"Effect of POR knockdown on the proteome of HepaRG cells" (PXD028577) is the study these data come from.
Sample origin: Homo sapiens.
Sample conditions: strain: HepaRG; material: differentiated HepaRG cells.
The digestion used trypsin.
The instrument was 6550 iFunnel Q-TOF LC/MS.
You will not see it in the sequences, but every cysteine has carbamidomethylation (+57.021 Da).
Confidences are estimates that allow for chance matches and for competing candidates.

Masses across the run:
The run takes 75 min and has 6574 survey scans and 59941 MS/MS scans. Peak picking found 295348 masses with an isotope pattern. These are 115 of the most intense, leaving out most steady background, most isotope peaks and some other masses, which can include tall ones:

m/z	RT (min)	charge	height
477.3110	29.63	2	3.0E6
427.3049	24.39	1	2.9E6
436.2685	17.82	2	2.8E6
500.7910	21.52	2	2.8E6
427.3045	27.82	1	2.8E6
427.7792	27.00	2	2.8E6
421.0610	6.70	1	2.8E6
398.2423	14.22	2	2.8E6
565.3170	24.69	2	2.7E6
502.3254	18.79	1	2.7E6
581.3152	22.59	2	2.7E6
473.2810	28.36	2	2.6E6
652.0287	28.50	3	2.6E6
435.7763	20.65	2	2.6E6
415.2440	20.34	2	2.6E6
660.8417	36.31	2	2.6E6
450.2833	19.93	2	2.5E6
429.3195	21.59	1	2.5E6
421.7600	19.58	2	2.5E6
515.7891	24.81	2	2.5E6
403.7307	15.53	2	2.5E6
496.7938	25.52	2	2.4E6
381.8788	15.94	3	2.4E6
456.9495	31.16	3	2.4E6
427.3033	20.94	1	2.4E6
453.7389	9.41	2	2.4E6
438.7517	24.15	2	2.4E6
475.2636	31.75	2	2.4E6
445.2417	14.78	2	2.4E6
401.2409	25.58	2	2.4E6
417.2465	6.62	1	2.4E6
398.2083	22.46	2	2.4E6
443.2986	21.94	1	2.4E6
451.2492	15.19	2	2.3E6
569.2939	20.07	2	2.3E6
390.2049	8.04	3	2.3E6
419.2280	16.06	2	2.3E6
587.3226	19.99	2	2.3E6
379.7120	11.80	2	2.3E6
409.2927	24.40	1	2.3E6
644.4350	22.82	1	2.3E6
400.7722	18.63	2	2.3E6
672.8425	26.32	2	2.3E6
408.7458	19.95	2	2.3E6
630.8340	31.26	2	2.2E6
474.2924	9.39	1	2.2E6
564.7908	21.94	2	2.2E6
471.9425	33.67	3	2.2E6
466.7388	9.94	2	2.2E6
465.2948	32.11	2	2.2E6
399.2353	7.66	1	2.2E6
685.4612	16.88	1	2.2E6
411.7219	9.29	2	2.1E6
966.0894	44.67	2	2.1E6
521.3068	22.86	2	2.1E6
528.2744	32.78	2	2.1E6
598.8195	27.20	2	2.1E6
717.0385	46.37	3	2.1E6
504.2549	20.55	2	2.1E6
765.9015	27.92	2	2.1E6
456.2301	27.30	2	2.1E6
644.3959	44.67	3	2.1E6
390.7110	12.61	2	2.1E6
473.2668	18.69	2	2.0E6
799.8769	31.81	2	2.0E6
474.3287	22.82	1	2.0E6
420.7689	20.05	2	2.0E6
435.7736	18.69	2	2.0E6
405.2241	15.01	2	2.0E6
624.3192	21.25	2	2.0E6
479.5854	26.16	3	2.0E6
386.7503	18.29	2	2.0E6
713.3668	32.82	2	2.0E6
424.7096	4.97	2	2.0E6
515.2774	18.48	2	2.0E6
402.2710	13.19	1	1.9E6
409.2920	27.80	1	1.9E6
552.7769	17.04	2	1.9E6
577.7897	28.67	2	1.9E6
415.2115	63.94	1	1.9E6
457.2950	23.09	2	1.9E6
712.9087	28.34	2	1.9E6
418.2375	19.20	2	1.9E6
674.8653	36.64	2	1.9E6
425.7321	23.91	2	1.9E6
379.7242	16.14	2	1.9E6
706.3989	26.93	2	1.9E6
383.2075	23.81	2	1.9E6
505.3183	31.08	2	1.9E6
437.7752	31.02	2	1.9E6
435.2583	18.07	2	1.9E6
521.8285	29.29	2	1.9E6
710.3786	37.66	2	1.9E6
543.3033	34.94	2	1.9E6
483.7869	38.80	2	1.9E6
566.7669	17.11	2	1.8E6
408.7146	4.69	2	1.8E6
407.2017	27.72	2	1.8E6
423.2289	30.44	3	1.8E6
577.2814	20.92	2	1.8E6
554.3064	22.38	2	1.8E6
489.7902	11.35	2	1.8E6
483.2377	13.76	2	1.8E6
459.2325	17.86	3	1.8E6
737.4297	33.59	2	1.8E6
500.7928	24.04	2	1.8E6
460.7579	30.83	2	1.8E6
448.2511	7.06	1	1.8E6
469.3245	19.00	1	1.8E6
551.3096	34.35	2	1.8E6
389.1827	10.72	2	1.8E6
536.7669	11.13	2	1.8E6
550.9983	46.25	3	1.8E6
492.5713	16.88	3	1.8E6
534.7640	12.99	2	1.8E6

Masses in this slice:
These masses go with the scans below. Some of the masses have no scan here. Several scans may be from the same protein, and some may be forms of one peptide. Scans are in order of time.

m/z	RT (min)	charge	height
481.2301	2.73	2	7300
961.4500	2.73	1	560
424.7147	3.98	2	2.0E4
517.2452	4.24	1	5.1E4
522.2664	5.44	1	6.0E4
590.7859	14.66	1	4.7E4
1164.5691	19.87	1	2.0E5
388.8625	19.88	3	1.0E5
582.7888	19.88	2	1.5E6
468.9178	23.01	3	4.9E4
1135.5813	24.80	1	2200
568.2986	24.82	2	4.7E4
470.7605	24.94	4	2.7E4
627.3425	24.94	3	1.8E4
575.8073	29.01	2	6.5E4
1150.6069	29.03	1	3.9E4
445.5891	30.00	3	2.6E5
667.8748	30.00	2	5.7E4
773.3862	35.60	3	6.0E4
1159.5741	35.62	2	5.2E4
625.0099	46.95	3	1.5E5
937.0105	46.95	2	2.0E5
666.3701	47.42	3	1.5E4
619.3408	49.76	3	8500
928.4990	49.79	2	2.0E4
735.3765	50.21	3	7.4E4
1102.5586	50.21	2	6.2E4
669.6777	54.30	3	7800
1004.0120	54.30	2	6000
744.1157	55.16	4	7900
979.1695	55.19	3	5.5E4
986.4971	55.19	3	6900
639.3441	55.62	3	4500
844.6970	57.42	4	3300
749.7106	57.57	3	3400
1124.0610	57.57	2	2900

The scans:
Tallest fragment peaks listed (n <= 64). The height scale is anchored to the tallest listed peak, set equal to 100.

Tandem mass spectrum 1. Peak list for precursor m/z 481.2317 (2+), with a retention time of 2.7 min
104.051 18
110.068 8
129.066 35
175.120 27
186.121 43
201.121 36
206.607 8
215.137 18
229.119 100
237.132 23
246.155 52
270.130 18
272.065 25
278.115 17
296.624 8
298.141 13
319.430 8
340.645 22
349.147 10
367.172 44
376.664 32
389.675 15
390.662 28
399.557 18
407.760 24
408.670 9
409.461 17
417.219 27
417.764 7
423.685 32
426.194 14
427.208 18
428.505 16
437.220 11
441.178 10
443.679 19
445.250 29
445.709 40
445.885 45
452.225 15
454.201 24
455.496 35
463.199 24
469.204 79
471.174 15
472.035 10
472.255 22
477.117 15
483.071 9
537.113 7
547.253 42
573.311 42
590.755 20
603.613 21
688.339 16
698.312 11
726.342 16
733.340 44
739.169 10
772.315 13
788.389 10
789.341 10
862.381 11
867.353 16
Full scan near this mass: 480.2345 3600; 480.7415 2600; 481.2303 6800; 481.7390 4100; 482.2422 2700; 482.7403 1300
Interpreted peaks:
mz,ion
175.12,y1 +R
246.16,y2 +A
445.25,y4 +AQ
573.31,y5 +Q
733.34,y6 +C
367.17,y6(2+)
862.38,y7 +E
229.12,b2 +VE
201.12,a2
Top hit: VECQAQAR
Conf.: 0.99
From: Nuclear autoantigen Sp-100 (SP100, P23497)

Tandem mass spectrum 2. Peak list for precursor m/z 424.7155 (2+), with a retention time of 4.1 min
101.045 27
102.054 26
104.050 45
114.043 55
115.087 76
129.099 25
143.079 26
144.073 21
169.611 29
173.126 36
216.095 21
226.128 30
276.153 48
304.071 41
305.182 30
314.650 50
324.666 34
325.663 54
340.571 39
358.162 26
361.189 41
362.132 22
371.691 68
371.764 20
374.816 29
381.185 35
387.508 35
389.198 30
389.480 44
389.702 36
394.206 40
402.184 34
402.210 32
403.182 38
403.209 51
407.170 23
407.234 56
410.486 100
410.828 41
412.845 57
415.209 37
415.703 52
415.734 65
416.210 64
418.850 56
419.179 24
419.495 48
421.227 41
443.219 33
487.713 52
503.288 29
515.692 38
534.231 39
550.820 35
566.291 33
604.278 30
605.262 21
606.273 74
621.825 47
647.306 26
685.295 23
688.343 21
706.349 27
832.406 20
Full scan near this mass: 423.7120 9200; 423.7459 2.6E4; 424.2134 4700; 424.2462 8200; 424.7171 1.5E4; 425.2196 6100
Interpreted peaks: -
Top hit: unknown

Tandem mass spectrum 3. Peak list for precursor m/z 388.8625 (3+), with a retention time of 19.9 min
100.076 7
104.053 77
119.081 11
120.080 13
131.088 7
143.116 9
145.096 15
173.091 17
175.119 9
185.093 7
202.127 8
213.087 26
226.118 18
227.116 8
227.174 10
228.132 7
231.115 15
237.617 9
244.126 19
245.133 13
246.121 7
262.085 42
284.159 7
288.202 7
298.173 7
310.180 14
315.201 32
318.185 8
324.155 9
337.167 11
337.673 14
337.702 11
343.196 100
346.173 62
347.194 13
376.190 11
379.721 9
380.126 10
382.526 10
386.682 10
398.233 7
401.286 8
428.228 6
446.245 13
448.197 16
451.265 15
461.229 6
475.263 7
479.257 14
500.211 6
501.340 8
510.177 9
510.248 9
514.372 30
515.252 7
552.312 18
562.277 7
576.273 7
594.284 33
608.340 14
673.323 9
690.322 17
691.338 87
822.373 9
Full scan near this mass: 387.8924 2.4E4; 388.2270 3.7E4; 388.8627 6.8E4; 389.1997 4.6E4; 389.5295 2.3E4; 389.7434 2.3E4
Interpreted peaks:
mz,ion
479.26,y4
594.28,y5 +D
691.34,y6 +P
346.17,y6(2+)
822.37,y7 +M
461.23,y8(2+) +V
173.09,b2 +AT
244.13,b3 +A
343.20,b4 +V
576.27,y5-H2O
673.32,y6-H2O
337.17,y6-H2O(2+)
226.12,b3-H2O
145.10,a2
315.20,a4
185.09,internal-PD-CO
213.09,internal-PD
231.12,internal-VM
104.05,imm(M)
120.08,imm(F)
Top hit: ATAVMPDGQFK
Conf.: 0.99
From: Peroxiredoxin-1 (PRDX1, Q06830)

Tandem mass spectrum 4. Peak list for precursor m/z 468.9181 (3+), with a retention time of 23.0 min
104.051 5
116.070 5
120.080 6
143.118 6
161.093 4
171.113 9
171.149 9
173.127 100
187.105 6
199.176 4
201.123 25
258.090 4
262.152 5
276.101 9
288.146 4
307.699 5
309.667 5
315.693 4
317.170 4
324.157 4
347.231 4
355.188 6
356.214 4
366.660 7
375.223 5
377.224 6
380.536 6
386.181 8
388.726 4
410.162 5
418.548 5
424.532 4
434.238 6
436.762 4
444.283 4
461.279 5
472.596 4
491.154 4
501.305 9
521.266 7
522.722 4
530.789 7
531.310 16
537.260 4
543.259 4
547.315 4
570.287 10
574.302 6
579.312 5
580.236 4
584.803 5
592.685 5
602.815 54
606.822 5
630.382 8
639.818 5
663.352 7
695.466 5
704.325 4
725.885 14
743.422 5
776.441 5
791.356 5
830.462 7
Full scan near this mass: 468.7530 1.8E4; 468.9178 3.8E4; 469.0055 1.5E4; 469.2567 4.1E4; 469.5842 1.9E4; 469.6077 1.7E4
Interpreted peaks:
mz,ion
501.31,y4
307.70,y5(2+) +I
743.42,y6 +E
830.46,y7 +S
530.79,y9(2+) +MV
574.30,y10(2+) +S
602.82,y11(2+) +G
201.12,b2 +SL
791.36,b8
173.13,a2
143.12,internal-LG-CO
171.11,internal-LG
258.09,internal-GSM-H2O
276.10,internal-GSM
104.05,imm(M)
Top hit: SLGSMVSEIPEKK
Conf.: 0.99
From: UDP-glucuronosyltransferase 1A9 (UGT1A9, O60656) (or a close relative)

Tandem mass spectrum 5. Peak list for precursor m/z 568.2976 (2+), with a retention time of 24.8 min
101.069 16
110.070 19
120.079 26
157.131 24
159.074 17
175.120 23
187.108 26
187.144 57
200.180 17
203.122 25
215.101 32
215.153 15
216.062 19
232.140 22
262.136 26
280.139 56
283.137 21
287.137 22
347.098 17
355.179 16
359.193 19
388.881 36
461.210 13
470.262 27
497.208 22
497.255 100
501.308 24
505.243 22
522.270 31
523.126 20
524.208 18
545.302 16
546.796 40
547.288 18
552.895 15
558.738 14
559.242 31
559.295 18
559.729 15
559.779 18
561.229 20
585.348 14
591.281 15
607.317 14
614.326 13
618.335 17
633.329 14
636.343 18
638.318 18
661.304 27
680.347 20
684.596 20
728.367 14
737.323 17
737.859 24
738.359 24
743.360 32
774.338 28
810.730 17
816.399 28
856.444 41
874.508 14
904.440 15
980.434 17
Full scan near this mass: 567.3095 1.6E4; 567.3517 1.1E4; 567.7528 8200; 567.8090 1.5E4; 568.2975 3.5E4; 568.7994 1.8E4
Interpreted peaks:
mz,ion
175.12,y1 +R
232.14,y2 +G
614.33,y6
743.36,y7 +E
856.44,y8 +I
497.26,y9(2+) +H
280.14,b2 +(carb)-VH
522.27,b4 +IE
904.44,b8
559.30,precursor-H2O(2+)
559.78,precursor-NH3(2+)
110.07,imm(H)
Top hit: (carb)-VHIEIGPDGR
Conf.: 0.85
From: Heterogeneous nuclear ribonucleoprotein H (HNRNPH1, P31943) (or a close relative)

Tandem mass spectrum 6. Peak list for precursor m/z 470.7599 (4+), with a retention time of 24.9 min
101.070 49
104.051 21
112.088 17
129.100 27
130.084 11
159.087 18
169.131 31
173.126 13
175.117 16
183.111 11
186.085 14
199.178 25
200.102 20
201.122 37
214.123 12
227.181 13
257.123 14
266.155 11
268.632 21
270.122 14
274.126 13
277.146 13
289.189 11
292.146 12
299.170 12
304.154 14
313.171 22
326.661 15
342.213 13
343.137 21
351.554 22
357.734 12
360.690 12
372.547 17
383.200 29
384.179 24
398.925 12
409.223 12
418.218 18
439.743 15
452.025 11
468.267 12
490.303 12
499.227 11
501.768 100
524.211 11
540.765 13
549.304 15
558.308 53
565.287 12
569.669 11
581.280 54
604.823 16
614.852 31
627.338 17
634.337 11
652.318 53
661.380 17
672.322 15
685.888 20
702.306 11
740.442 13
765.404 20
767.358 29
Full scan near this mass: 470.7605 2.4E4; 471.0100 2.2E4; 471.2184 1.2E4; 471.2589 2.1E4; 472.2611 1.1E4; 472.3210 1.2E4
Interpreted peaks:
mz,ion
175.12,y1 +R
501.77,y8(2+)
558.31,y9(2+) +L
614.85,y10(2+) +L
652.32,b5
326.66,b5(2+)
765.40,b6 +L
383.20,b6(2+)
439.74,b7(2+) +L
549.30,y9-H2O(2+)
199.18,a2
627.34,precursor(3+)
101.07,imm(Q)
Top hit: ILCHQLLVQVCDLLR
Conf.: 0.90
From: FERM domain-containing protein 6 (FRMD6, Q96NE9)

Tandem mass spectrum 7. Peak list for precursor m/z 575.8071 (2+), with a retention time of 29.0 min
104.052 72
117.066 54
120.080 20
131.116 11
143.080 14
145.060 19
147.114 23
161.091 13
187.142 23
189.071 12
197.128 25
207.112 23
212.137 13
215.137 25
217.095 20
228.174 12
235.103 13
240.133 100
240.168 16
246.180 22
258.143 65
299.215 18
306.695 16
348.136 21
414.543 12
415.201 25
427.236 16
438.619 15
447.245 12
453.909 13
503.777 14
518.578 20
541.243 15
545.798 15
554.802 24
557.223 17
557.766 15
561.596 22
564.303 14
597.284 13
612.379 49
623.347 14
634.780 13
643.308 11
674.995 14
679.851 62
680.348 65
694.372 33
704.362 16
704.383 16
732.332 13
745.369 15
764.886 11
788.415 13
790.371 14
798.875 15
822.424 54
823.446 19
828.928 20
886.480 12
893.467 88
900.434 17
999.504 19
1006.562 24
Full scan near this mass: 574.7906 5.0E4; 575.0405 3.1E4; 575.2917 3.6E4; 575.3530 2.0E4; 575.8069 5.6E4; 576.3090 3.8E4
Interpreted peaks:
mz,ion
147.11,y1 +K
694.37,y6
822.42,y7 +Q
893.47,y8 +A
447.25,y8(2+)
1006.56,y9 +I
503.78,y9(2+)
145.06,b1 +(carb)-T
258.14,b2 +I
240.13,b2-H2O
117.07,a1
Top hit: (carb)-TIAQDYGVLK
Conf.: 0.85
From: Peroxiredoxin-1 (PRDX1, Q06830)

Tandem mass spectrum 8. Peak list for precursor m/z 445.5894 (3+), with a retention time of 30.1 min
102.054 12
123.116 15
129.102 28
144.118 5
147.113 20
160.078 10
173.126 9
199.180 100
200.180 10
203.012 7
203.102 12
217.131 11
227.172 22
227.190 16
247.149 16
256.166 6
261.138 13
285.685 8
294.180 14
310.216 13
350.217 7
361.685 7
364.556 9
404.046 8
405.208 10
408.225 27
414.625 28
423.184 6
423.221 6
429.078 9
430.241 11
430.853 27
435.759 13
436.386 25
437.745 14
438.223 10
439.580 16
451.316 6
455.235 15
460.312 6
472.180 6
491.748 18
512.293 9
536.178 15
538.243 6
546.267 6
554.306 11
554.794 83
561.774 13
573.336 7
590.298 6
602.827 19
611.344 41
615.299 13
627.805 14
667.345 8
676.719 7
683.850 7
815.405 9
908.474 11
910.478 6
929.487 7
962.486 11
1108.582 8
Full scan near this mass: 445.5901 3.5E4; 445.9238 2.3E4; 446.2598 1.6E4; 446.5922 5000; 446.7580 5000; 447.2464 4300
Interpreted peaks:
mz,ion
147.11,y1 +K
294.18,y2 +F
423.22,y3 +E
538.24,y4 +D
908.47,y7 +LEK
1108.58,y9 +SL
554.79,y9(2+)
611.34,y10(2+) +L
227.17,b2 +LL
129.10,y1-H2O
405.21,y3-H2O
602.83,y10-NH3(2+)
512.29,b9-H2O(2+)
199.18,a2
439.58,precursor-H2O(3+)
102.05,imm(E)
Top hit: LLSLLEKDEFK
Conf.: 0.99
From: Sepiapterin reductase (SPR, P35270)

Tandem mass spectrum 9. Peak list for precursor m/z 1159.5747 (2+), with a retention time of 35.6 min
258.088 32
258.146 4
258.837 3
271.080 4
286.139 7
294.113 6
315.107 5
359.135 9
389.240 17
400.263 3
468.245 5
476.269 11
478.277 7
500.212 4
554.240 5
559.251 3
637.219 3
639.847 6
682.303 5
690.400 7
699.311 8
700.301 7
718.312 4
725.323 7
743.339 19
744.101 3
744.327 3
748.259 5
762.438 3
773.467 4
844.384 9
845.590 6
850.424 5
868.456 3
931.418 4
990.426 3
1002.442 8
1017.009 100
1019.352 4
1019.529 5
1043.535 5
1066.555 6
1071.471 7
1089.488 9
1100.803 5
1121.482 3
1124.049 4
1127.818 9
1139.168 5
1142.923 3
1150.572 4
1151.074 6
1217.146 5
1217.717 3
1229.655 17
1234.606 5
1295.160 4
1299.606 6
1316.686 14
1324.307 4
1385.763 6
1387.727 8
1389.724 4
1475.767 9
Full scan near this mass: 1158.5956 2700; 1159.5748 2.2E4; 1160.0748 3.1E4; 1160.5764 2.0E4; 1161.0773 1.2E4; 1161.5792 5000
Interpreted peaks:
mz,ion
389.24,y3 +ELK
476.27,y4 +S
690.40,y6 +TL
1019.53,y9 +EEA
1229.66,y11 +PL
1316.69,y12 +S
1387.73,y13 +A
1017.01,y19(2+)
1066.56,y20(2+) +V
286.14,b3 +GEV
743.34,b7
844.38,b8 +T
931.42,b9 +S
1002.44,b10 +A
1089.49,b11 +S
1299.61,b13 +PL
725.32,b7-H2O
1071.47,b11-H2O
258.15,a3
1150.57,precursor-H2O(2+)
1151.07,precursor-NH3(2+)
258.09,internal-PC
359.14,internal-PCT
559.25,internal-PCTVT
Top hit: GEVPCTVTSASPLEEATLSELK
Conf.: 0.99
From: ATP synthase peripheral stalk subunit OSCP, mitochondrial (ATP5PO, P48047)

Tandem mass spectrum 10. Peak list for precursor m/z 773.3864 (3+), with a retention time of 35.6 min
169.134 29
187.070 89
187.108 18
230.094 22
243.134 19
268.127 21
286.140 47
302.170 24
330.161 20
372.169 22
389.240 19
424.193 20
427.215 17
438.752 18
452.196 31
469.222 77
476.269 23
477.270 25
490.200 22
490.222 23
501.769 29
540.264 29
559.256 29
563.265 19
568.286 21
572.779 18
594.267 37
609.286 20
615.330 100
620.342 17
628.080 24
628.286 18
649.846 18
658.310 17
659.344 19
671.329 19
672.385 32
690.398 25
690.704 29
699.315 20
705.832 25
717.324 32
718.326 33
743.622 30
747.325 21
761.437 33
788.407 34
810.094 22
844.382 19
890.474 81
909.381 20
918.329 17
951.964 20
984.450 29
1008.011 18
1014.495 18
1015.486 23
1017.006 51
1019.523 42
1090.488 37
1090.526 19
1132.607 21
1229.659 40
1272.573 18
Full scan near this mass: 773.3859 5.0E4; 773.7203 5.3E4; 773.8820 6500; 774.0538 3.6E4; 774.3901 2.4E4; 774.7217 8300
Same neutral mass as scan 9, at another charge and at about the same time. The peaks in common include that scan's b3, b8, y3, y4, y6, y9, y11 and y19(2+).
Interpreted peaks:
mz,ion
389.24,y3 +ELK
476.27,y4 +S
690.40,y6 +TL
761.44,y7 +A
890.47,y8 +E
1019.52,y9 +E
1132.61,y10 +L
1229.66,y11 +P
615.33,y11(2+)
788.41,y15(2+)
1017.01,y19(2+)
187.07,b2 +GE
286.14,b3 +V
844.38,b8
672.39,y6-H2O
649.85,y12-H2O(2+)
1008.01,y19-H2O(2+)
268.13,b3-H2O
984.45,b10-H2O
243.13,internal-LE
302.17,internal-TVT
427.22,internal-SPLE
540.26,internal-PLEEA
559.26,internal-PCTVT
Top hit: GEVPCTVTSASPLEEATLSELK
Conf.: 0.99
From: ATP synthase peripheral stalk subunit OSCP, mitochondrial (ATP5PO, P48047)

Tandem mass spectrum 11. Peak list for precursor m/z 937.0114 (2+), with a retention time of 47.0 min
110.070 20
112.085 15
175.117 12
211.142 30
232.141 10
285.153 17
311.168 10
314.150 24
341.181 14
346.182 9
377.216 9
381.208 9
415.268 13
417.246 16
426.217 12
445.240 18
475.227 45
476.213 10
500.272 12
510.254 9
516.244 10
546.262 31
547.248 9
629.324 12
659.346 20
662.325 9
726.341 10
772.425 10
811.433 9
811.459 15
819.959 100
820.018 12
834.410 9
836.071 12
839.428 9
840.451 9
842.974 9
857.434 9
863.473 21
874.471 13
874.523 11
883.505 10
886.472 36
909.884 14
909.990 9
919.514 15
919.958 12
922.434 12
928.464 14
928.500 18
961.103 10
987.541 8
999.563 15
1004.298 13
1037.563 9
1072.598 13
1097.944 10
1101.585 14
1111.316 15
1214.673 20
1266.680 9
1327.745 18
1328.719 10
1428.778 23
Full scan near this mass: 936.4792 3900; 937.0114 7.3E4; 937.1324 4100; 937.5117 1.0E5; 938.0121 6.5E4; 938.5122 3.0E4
Interpreted peaks:
mz,ion
175.12,y1 +R
232.14,y2 +G
346.18,y3 +N
475.23,y4 +E
546.26,y5 +A
659.35,y6 +L
772.43,y7 +L
886.47,y8 +N
999.56,y9 +I
1428.78,y13
819.96,y15(2+) +PL
863.47,y16(2+) +S
445.24,b4
874.47,b8
987.54,b9 +I
1101.59,b10 +N
1214.67,b11 +L
1327.75,b12 +L
811.46,y15-NH3(2+)
314.15,b3-H2O
629.32,b6-H2O
857.43,b8-NH3
417.25,a4
928.50,precursor-NH3(2+)
211.14,internal-PL
112.09,imm(R-NH3)
Top hit: FSPLTTNLINLLAENGR
Conf.: 0.99
From: ATP synthase peripheral stalk subunit OSCP, mitochondrial (ATP5PO, P48047)

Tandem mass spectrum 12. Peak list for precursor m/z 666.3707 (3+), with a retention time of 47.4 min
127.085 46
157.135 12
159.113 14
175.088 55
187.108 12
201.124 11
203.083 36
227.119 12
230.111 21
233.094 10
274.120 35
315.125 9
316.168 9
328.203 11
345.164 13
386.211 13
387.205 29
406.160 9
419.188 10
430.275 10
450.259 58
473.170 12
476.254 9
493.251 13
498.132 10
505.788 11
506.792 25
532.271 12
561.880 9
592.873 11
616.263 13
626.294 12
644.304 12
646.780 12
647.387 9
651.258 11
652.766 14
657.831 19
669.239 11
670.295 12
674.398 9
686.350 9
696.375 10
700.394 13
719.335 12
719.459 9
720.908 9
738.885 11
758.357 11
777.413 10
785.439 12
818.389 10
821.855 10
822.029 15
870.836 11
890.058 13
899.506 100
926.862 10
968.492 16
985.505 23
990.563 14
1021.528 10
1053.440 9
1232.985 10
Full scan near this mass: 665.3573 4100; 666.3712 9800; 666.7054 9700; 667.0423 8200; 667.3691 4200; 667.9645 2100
Interpreted peaks:
mz,ion
674.40,y5
899.51,y7 +PQ
450.26,y7(2+)
506.79,y8(2+) +I
203.08,b2 +AM
274.12,b3 +A
387.21,b4 +I
644.30,b7 +ADA
985.51,b10 +LGK(carb)
493.25,b10(2+)
785.44,y6-NH3
626.29,b7-H2O
968.49,b10-NH3
175.09,a2
201.12,internal-TV
230.11,internal-QT
316.17,internal-MAI
Top hit: AMAIADALGK(carb)IPQTVLWR
Conf.: 0.40
From: UDP-glucuronosyltransferase 1A9 (UGT1A9, O60656) (or a close relative), if the peptide is right

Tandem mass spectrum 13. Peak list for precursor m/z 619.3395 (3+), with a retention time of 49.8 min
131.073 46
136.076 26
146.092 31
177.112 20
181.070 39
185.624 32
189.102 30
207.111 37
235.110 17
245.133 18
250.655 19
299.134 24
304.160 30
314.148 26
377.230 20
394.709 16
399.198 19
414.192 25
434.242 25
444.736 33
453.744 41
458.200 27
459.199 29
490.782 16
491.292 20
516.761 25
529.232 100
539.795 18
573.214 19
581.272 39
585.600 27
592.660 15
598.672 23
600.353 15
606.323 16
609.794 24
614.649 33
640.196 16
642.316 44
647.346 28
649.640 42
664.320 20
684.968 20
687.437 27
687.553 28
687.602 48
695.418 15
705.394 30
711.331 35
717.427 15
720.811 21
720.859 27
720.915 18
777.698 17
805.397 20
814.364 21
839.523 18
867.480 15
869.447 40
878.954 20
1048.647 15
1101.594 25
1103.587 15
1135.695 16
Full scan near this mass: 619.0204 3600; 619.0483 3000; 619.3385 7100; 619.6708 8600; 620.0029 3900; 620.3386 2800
Interpreted peaks:
mz,ion
458.20,y4
529.23,y5 +A
642.32,y6 +L
869.45,y8 +NL
235.11,b2 +FS
647.35,b6
1101.59,b10
539.80,y10-NH3(2+)
314.15,b3-H2O
207.11,a2
304.16,a3
Top hit: FSPLTTNLINLLAEN(-nh3)GR
Conf.: 0.35
From: ATP synthase peripheral stalk subunit OSCP, mitochondrial (ATP5PO, P48047), if the peptide is right

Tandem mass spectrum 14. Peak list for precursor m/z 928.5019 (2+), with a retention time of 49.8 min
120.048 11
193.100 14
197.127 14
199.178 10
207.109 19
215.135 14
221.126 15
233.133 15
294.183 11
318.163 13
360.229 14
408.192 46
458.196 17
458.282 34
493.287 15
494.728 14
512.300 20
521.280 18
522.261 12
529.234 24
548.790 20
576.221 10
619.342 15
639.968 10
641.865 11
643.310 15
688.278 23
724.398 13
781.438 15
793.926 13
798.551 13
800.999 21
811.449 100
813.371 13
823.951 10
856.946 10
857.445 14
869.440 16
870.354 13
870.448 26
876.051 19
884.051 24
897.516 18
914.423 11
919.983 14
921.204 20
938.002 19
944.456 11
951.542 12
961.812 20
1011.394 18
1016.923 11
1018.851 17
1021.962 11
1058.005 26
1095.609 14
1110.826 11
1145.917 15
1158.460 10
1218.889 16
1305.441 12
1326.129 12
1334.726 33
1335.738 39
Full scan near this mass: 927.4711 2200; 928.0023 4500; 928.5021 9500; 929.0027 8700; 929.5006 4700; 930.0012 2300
Interpreted peaks:
mz,ion
458.20,y4
529.23,y5 +A
869.44,y8 +NLL
1095.61,y10 +LI
811.45,y15(2+)
857.45,b8-NH3
207.11,a2
919.98,precursor-NH3(2+)
Top hit: FSPLTTNLINLLAEN(-nh3)GR
Conf.: 0.35
From: ATP synthase peripheral stalk subunit OSCP, mitochondrial (ATP5PO, P48047), if the peptide is right

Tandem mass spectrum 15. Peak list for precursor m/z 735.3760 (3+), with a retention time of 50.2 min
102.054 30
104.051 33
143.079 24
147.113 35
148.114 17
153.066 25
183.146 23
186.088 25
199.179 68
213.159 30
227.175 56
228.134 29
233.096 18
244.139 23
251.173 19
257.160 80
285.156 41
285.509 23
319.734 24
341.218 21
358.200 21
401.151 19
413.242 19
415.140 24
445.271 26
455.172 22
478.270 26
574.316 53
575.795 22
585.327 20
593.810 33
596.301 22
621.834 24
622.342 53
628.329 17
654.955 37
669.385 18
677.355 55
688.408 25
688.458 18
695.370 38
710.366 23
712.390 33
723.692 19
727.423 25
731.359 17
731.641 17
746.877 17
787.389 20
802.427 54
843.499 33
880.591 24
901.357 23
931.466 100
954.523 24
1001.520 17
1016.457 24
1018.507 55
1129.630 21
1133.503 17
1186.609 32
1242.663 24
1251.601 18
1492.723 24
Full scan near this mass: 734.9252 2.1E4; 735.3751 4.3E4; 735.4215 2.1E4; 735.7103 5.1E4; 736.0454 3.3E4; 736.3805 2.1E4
Interpreted peaks:
mz,ion
147.11,y1 +K
445.27,y4 +NAL
574.32,y5 +E
802.43,y7 +DL
931.47,y8 +E
1018.51,y9 +S
1492.72,y13
746.88,y13(2+)
186.09,b3 +GAG
285.16,b4 +V
712.39,b8
954.52,b10 +LE
1186.61,b12 +MT
669.39,y6-H2O
787.39,y14-H2O(2+)
1001.52,y18-NH3(2+)
596.30,b7-NH3
695.37,b8-NH3
257.16,a4
228.13,internal-AGV
102.05,imm(E)
104.05,imm(M)
Top hit: GAGVTLNVLEMTSEDLENALK
Conf.: 0.99
From: UDP-glucuronosyltransferase 1A9 (UGT1A9, O60656) (or a close relative)

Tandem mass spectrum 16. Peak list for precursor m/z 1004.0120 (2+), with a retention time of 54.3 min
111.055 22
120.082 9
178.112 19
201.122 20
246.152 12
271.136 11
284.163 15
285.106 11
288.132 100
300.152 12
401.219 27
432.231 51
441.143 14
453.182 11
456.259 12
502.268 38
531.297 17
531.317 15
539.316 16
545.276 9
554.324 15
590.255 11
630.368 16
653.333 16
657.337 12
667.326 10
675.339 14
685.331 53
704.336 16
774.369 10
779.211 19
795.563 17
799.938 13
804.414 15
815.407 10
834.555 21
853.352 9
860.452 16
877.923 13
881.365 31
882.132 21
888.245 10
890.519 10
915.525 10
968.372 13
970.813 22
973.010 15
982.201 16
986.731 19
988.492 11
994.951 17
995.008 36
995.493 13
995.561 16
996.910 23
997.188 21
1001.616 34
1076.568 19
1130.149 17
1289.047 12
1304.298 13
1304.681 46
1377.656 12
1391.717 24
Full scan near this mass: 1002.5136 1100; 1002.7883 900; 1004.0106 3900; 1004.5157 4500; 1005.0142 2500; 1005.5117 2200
Interpreted peaks:
mz,ion
246.15,y2 +AR
432.23,y3 +W
531.30,y4 +V
630.37,y5 +V
890.52,y7 +LF
1076.57,y9 +AD
1304.68,y11 +PM
1391.72,y12 +S
860.45,y15(2+) +ITN
288.13,b2 +TW
401.22,b3 +I
502.27,b4 +T
1377.66,b12
685.33,b6-H2O
995.01,precursor-H2O(2+)
995.49,precursor-NH3(2+)
300.15,internal-ADL
456.26,internal-VVWA
120.08,imm(F)
Top hit: TWITNSPMADLFVVWAR
Conf.: 0.99
From: Glutaryl-CoA dehydrogenase, mitochondrial (GCDH, Q92947)

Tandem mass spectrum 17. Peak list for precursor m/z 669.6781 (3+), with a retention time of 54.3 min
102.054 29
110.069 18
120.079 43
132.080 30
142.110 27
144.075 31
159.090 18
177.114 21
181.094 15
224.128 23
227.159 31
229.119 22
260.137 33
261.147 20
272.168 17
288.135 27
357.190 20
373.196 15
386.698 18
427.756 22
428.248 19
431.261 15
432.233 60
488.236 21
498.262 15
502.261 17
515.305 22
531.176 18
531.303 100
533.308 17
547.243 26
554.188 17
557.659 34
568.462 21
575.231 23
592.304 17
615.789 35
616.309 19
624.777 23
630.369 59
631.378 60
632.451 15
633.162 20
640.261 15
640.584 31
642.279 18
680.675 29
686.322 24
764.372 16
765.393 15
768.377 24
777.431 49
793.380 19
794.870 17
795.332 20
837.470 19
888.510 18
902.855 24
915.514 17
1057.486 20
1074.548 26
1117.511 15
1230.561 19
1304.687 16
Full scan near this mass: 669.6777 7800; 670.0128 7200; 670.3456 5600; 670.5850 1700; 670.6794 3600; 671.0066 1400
Same neutral mass as scan 16, at another charge and at about the same time. Shared peaks include scan 16's b2, b4, y3, y4, y5 and y11.
Interpreted peaks:
mz,ion
432.23,y3 +WAR
531.30,y4 +V
630.37,y5 +V
777.43,y6 +F
1304.69,y11
288.14,b2 +TW
502.26,b4 +IT
616.31,b5 +N
1117.51,b10
1230.56,b11 +L
686.32,b6-NH3
260.14,a2
357.19,internal-VWA
120.08,imm(F)
159.09,imm(W)
Top hit: TWITNSPMADLFVVWAR
Conf.: 0.99
From: Glutaryl-CoA dehydrogenase, mitochondrial (GCDH, Q92947)

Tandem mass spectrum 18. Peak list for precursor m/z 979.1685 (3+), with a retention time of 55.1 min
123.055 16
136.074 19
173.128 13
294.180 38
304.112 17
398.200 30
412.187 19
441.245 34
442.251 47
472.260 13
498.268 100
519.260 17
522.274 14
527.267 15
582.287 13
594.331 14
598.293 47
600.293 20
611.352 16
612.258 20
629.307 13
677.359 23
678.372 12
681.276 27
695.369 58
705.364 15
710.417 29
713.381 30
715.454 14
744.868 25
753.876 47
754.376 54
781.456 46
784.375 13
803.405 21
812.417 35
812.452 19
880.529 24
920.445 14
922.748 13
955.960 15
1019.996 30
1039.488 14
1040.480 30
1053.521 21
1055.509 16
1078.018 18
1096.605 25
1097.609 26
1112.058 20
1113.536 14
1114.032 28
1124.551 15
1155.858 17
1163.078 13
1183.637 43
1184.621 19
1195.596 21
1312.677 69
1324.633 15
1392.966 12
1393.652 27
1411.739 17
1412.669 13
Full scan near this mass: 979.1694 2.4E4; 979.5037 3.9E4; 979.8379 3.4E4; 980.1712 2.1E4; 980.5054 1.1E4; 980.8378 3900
Interpreted peaks:
mz,ion
294.18,y2 +FK
441.25,y3 +F
498.27,y4 +G
611.35,y5 +I
710.42,y6 +V
781.46,y7 +A
880.53,y8 +V
1096.61,y10 +SE
1183.64,y11 +S
1312.68,y12 +E
1411.74,y13 +V
1112.06,y22(2+)
398.20,b5
600.29,b7 +TT
713.38,b8 +L
1053.52,b12
1124.55,b13 +A
1195.60,b14 +A
1324.63,b15 +E
594.33,y5-NH3
582.29,b7-H2O
695.37,b8-H2O
1393.65,b16-H2O
304.11,internal-ESS
1097.61,y10 iso1
Top hit: TGPAATTLPDGAAAESLVESSEVAVIGFFK
Conf.: 0.99
From: Protein disulfide-isomerase (P4HB, P07237)

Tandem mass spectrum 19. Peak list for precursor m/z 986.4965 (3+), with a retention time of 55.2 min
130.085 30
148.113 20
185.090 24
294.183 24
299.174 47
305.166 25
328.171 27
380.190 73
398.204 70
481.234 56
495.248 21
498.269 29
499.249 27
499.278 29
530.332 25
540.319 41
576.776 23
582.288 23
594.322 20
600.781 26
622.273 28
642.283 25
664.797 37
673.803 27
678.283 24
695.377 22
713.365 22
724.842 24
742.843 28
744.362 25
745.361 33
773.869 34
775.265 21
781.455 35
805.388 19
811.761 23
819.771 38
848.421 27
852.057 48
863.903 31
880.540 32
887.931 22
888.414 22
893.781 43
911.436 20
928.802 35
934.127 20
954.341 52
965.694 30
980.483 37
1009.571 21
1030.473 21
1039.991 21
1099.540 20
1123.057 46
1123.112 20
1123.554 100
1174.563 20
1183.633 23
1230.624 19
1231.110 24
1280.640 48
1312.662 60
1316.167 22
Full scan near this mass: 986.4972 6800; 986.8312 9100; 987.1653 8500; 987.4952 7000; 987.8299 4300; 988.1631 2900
Interpreted peaks:
mz,ion
294.18,y2 +FK
498.27,y4 +GF
781.46,y7 +AVI
880.54,y8 +V
1009.57,y9 +E
1183.63,y11 +SS
1312.66,y12 +E
1123.06,y22(2+)
1280.64,y25(2+) +TTL
1316.17,y26(2+) +A
398.20,b5
499.25,b6 +T
130.09,y1-NH3
594.32,y5-NH3
380.19,b5-H2O
481.23,b6-H2O
582.29,b7-H2O
695.38,b8-H2O
980.48,precursor-H2O(3+)
1123.55,y22(2+) iso1
Top hit: TGPAATTLPDGAAAESLVESSEVAVIGFFK with a sodium ion in place of a proton (+21.982 Da) (unlocalised)
Conf.: 0.40
From: Protein disulfide-isomerase (P4HB, P07237), if the peptide is right

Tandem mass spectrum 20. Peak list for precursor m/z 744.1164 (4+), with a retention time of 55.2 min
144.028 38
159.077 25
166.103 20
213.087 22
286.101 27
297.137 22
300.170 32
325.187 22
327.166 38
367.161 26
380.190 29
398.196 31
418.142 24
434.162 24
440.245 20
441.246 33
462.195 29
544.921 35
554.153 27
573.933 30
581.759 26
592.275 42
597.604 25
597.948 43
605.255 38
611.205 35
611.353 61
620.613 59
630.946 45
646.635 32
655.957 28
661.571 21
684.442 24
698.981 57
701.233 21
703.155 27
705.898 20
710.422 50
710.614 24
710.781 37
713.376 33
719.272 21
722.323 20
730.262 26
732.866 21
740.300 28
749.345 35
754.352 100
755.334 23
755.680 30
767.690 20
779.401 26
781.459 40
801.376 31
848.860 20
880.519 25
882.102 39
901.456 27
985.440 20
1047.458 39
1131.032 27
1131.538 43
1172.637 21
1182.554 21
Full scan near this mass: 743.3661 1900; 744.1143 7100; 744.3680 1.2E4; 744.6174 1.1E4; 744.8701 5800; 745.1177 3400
Interpreted peaks:
mz,ion
441.25,y3 +FFK
611.35,y5 +IG
710.42,y6 +V
781.46,y7 +A
880.52,y8 +V
1131.03,y22(2+)
159.08,b2 +TG
327.17,b4 +PA
398.20,b5 +A
713.38,b8 +TTL
380.19,b5-H2O
1131.54,y22(2+) iso1
Top hit: TGPAATTLPDGAAAESLVESSEVAVIGFFK + a potassium ion in place of a proton (+37.956 Da) (site open)
Conf.: 0.40
From: Protein disulfide-isomerase (P4HB, P07237), if the peptide is right

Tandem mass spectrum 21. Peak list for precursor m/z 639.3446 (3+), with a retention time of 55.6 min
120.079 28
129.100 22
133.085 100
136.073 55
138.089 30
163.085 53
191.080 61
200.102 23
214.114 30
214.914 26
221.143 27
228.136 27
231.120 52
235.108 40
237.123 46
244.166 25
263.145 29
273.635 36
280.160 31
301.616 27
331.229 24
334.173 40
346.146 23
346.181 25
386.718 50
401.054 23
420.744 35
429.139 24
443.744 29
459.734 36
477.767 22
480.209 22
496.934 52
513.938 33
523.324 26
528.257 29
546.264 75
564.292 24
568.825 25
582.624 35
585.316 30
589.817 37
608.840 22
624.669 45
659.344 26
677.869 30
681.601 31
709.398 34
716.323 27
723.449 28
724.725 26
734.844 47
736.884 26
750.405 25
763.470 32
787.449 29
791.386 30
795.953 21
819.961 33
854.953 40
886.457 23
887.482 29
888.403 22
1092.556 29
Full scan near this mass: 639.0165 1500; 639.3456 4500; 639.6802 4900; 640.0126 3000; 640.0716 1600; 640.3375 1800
Interpreted peaks:
mz,ion
346.18,y3 +NGR
546.26,y5 +AE
273.64,y5(2+)
659.34,y6 +L
386.72,y7(2+) +L
886.46,y8 +N
443.74,y8(2+)
819.96,y15(2+)
191.08,b1 +(carb)-F
528.26,y5-H2O
854.95,y16-NH3(2+)
163.09,a1
120.08,imm(F)
Top hit: (carb)-FSPLTTNLINLLAENGR
Conf.: 0.40
From: ATP synthase peripheral stalk subunit OSCP, mitochondrial (ATP5PO, P48047), if the peptide is right

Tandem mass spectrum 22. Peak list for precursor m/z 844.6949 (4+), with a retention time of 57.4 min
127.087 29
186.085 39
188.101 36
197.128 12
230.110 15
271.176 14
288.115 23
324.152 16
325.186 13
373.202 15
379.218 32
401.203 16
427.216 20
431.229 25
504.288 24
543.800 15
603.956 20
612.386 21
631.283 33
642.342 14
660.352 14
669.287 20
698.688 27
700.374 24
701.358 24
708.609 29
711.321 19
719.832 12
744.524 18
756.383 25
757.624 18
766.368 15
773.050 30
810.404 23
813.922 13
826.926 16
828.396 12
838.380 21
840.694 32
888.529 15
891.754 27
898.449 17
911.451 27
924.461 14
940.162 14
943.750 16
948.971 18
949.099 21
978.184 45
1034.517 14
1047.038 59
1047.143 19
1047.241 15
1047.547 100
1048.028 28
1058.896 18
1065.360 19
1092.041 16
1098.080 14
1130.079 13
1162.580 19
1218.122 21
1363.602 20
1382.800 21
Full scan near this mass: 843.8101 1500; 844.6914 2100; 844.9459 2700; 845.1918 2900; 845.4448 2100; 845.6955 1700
Interpreted peaks:
mz,ion
888.53,y7
898.45,y14(2+)
948.97,y15(2+) +T
1047.04,y17(2+) +PV
1218.12,y20(2+) +LQT
186.09,b2 +NA
828.40,b8
504.29,y8-H2O(2+)
810.40,b8-H2O
924.46,b9-NH3
271.18,a3
1047.55,y17(2+) iso1
Top hit: NALEIASEILQTPVTEYDLYSHTSIWLLR
Conf.: 0.90
From: UDP-glucuronosyltransferase 1A9 (UGT1A9, O60656)

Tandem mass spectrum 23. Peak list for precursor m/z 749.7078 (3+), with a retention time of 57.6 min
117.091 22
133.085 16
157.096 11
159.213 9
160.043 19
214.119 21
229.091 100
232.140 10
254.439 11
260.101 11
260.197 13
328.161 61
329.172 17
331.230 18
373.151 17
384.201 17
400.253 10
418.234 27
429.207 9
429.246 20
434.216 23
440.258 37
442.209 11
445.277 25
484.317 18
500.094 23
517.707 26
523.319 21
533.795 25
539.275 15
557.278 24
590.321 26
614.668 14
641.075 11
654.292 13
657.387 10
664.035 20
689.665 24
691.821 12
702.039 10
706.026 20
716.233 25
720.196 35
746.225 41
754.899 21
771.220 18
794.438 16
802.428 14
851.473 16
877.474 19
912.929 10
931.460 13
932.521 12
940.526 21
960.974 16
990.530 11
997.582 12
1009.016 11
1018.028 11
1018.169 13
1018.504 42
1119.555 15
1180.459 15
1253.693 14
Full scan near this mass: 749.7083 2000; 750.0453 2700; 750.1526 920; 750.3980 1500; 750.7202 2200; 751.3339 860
Relative to scan 15, the neutral mass is about 43.00 Da heavier. The peaks in common include that scan's y4, y7, y8 and y9. Moved by the same mass: scan 15's b4 to 328.16.
Interpreted peaks:
mz,ion
260.20,y2 +LK
331.23,y3 +A
445.28,y4 +N
802.43,y7 +DLE
931.46,y8 +E
1018.50,y9 +S
1119.56,y10 +T
229.09,b3 +(carb)-GAG
328.16,b4 +V
429.21,b5 +T
851.47,b9-NH3
Top hit: (carb)-GAGVTLNVLEMTSEDLENALK
Conf.: 0.90
From: UDP-glucuronosyltransferase 1A9 (UGT1A9, O60656) (or a close relative)

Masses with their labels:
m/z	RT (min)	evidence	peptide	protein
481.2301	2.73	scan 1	VECQAQAR	SP100
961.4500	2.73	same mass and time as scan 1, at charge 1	VECQAQAR	SP100
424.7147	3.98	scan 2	unassigned	-
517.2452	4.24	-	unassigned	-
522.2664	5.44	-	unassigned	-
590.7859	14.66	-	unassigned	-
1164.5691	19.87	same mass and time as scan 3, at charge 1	ATAVMPDGQFK	PRDX1
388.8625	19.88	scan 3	ATAVMPDGQFK	PRDX1
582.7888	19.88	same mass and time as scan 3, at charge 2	ATAVMPDGQFK	PRDX1
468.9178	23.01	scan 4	SLGSMVSEIPEKK	UGT1A9 (or a close relative)
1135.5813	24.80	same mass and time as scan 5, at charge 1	(carb)-VHIEIGPDGR	HNRNPH1 (or a close relative)
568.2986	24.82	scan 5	(carb)-VHIEIGPDGR	HNRNPH1 (or a close relative)
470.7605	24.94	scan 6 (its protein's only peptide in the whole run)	ILCHQLLVQVCDLLR	FRMD6 (rests on one peptide)
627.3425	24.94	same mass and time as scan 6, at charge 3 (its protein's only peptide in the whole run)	ILCHQLLVQVCDLLR	FRMD6 (rests on one peptide)
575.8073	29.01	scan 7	(carb)-TIAQDYGVLK	PRDX1
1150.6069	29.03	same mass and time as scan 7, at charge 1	(carb)-TIAQDYGVLK	PRDX1
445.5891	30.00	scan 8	LLSLLEKDEFK	SPR
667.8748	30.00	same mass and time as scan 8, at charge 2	LLSLLEKDEFK	SPR
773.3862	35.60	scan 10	GEVPCTVTSASPLEEATLSELK	ATP5PO
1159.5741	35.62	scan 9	GEVPCTVTSASPLEEATLSELK	ATP5PO
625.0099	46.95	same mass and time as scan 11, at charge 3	FSPLTTNLINLLAENGR	ATP5PO
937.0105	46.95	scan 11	FSPLTTNLINLLAENGR	ATP5PO
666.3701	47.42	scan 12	AMAIADALGK(carb)IPQTVLWR (only a guess)	UGT1A9 (or a close relative), if the peptide is right
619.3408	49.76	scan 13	FSPLTTNLINLLAEN(-nh3)GR (only a guess)	ATP5PO, if the peptide is right
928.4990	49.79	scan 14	FSPLTTNLINLLAEN(-nh3)GR (only a guess)	ATP5PO, if the peptide is right
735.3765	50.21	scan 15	GAGVTLNVLEMTSEDLENALK	UGT1A9 (or a close relative)
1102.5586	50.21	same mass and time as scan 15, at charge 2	GAGVTLNVLEMTSEDLENALK	UGT1A9 (or a close relative)
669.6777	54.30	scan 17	TWITNSPMADLFVVWAR	GCDH
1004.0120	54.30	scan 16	TWITNSPMADLFVVWAR	GCDH
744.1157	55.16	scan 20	TGPAATTLPDGAAAESLVESSEVAVIGFFK, carrying a potassium ion in place of a proton (+37.956 Da) at an undetermined site (only a guess)	P4HB, if the peptide is right
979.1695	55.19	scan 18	TGPAATTLPDGAAAESLVESSEVAVIGFFK	P4HB
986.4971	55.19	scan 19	TGPAATTLPDGAAAESLVESSEVAVIGFFK with a sodium ion in place of a proton (+21.982 Da) (unlocalised) (only a guess)	P4HB, if the peptide is right
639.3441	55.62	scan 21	(carb)-FSPLTTNLINLLAENGR (only a guess)	ATP5PO, if the peptide is right
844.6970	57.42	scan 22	NALEIASEILQTPVTEYDLYSHTSIWLLR	UGT1A9
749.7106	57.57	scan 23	(carb)-GAGVTLNVLEMTSEDLENALK	UGT1A9 (or a close relative)
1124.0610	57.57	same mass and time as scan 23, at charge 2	(carb)-GAGVTLNVLEMTSEDLENALK	UGT1A9 (or a close relative)

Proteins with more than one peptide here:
- Scans 3 and 7: 2 peptides of Peroxiredoxin-1 (PRDX1, Q06830). These scans cover residues 17-27 and 111-120 of its 199 residues.
- Scans 4, 15, 22 and 23: 3 peptides of UDP-glucuronosyltransferase 1A9 (UGT1A9, O60656). These scans cover residues 226-254, 303-315 and 405-425 of its 530 residues. 2 of the peptides could also come from a close relative. Scan 12 may belong here too.
- Scans 9, 10 and 11: 2 peptides of ATP synthase peripheral stalk subunit OSCP, mitochondrial (ATP5PO, P48047). These scans cover residues 101-117 and 137-158 of its 213 residues. Scans 13, 14 and 21 may belong here too.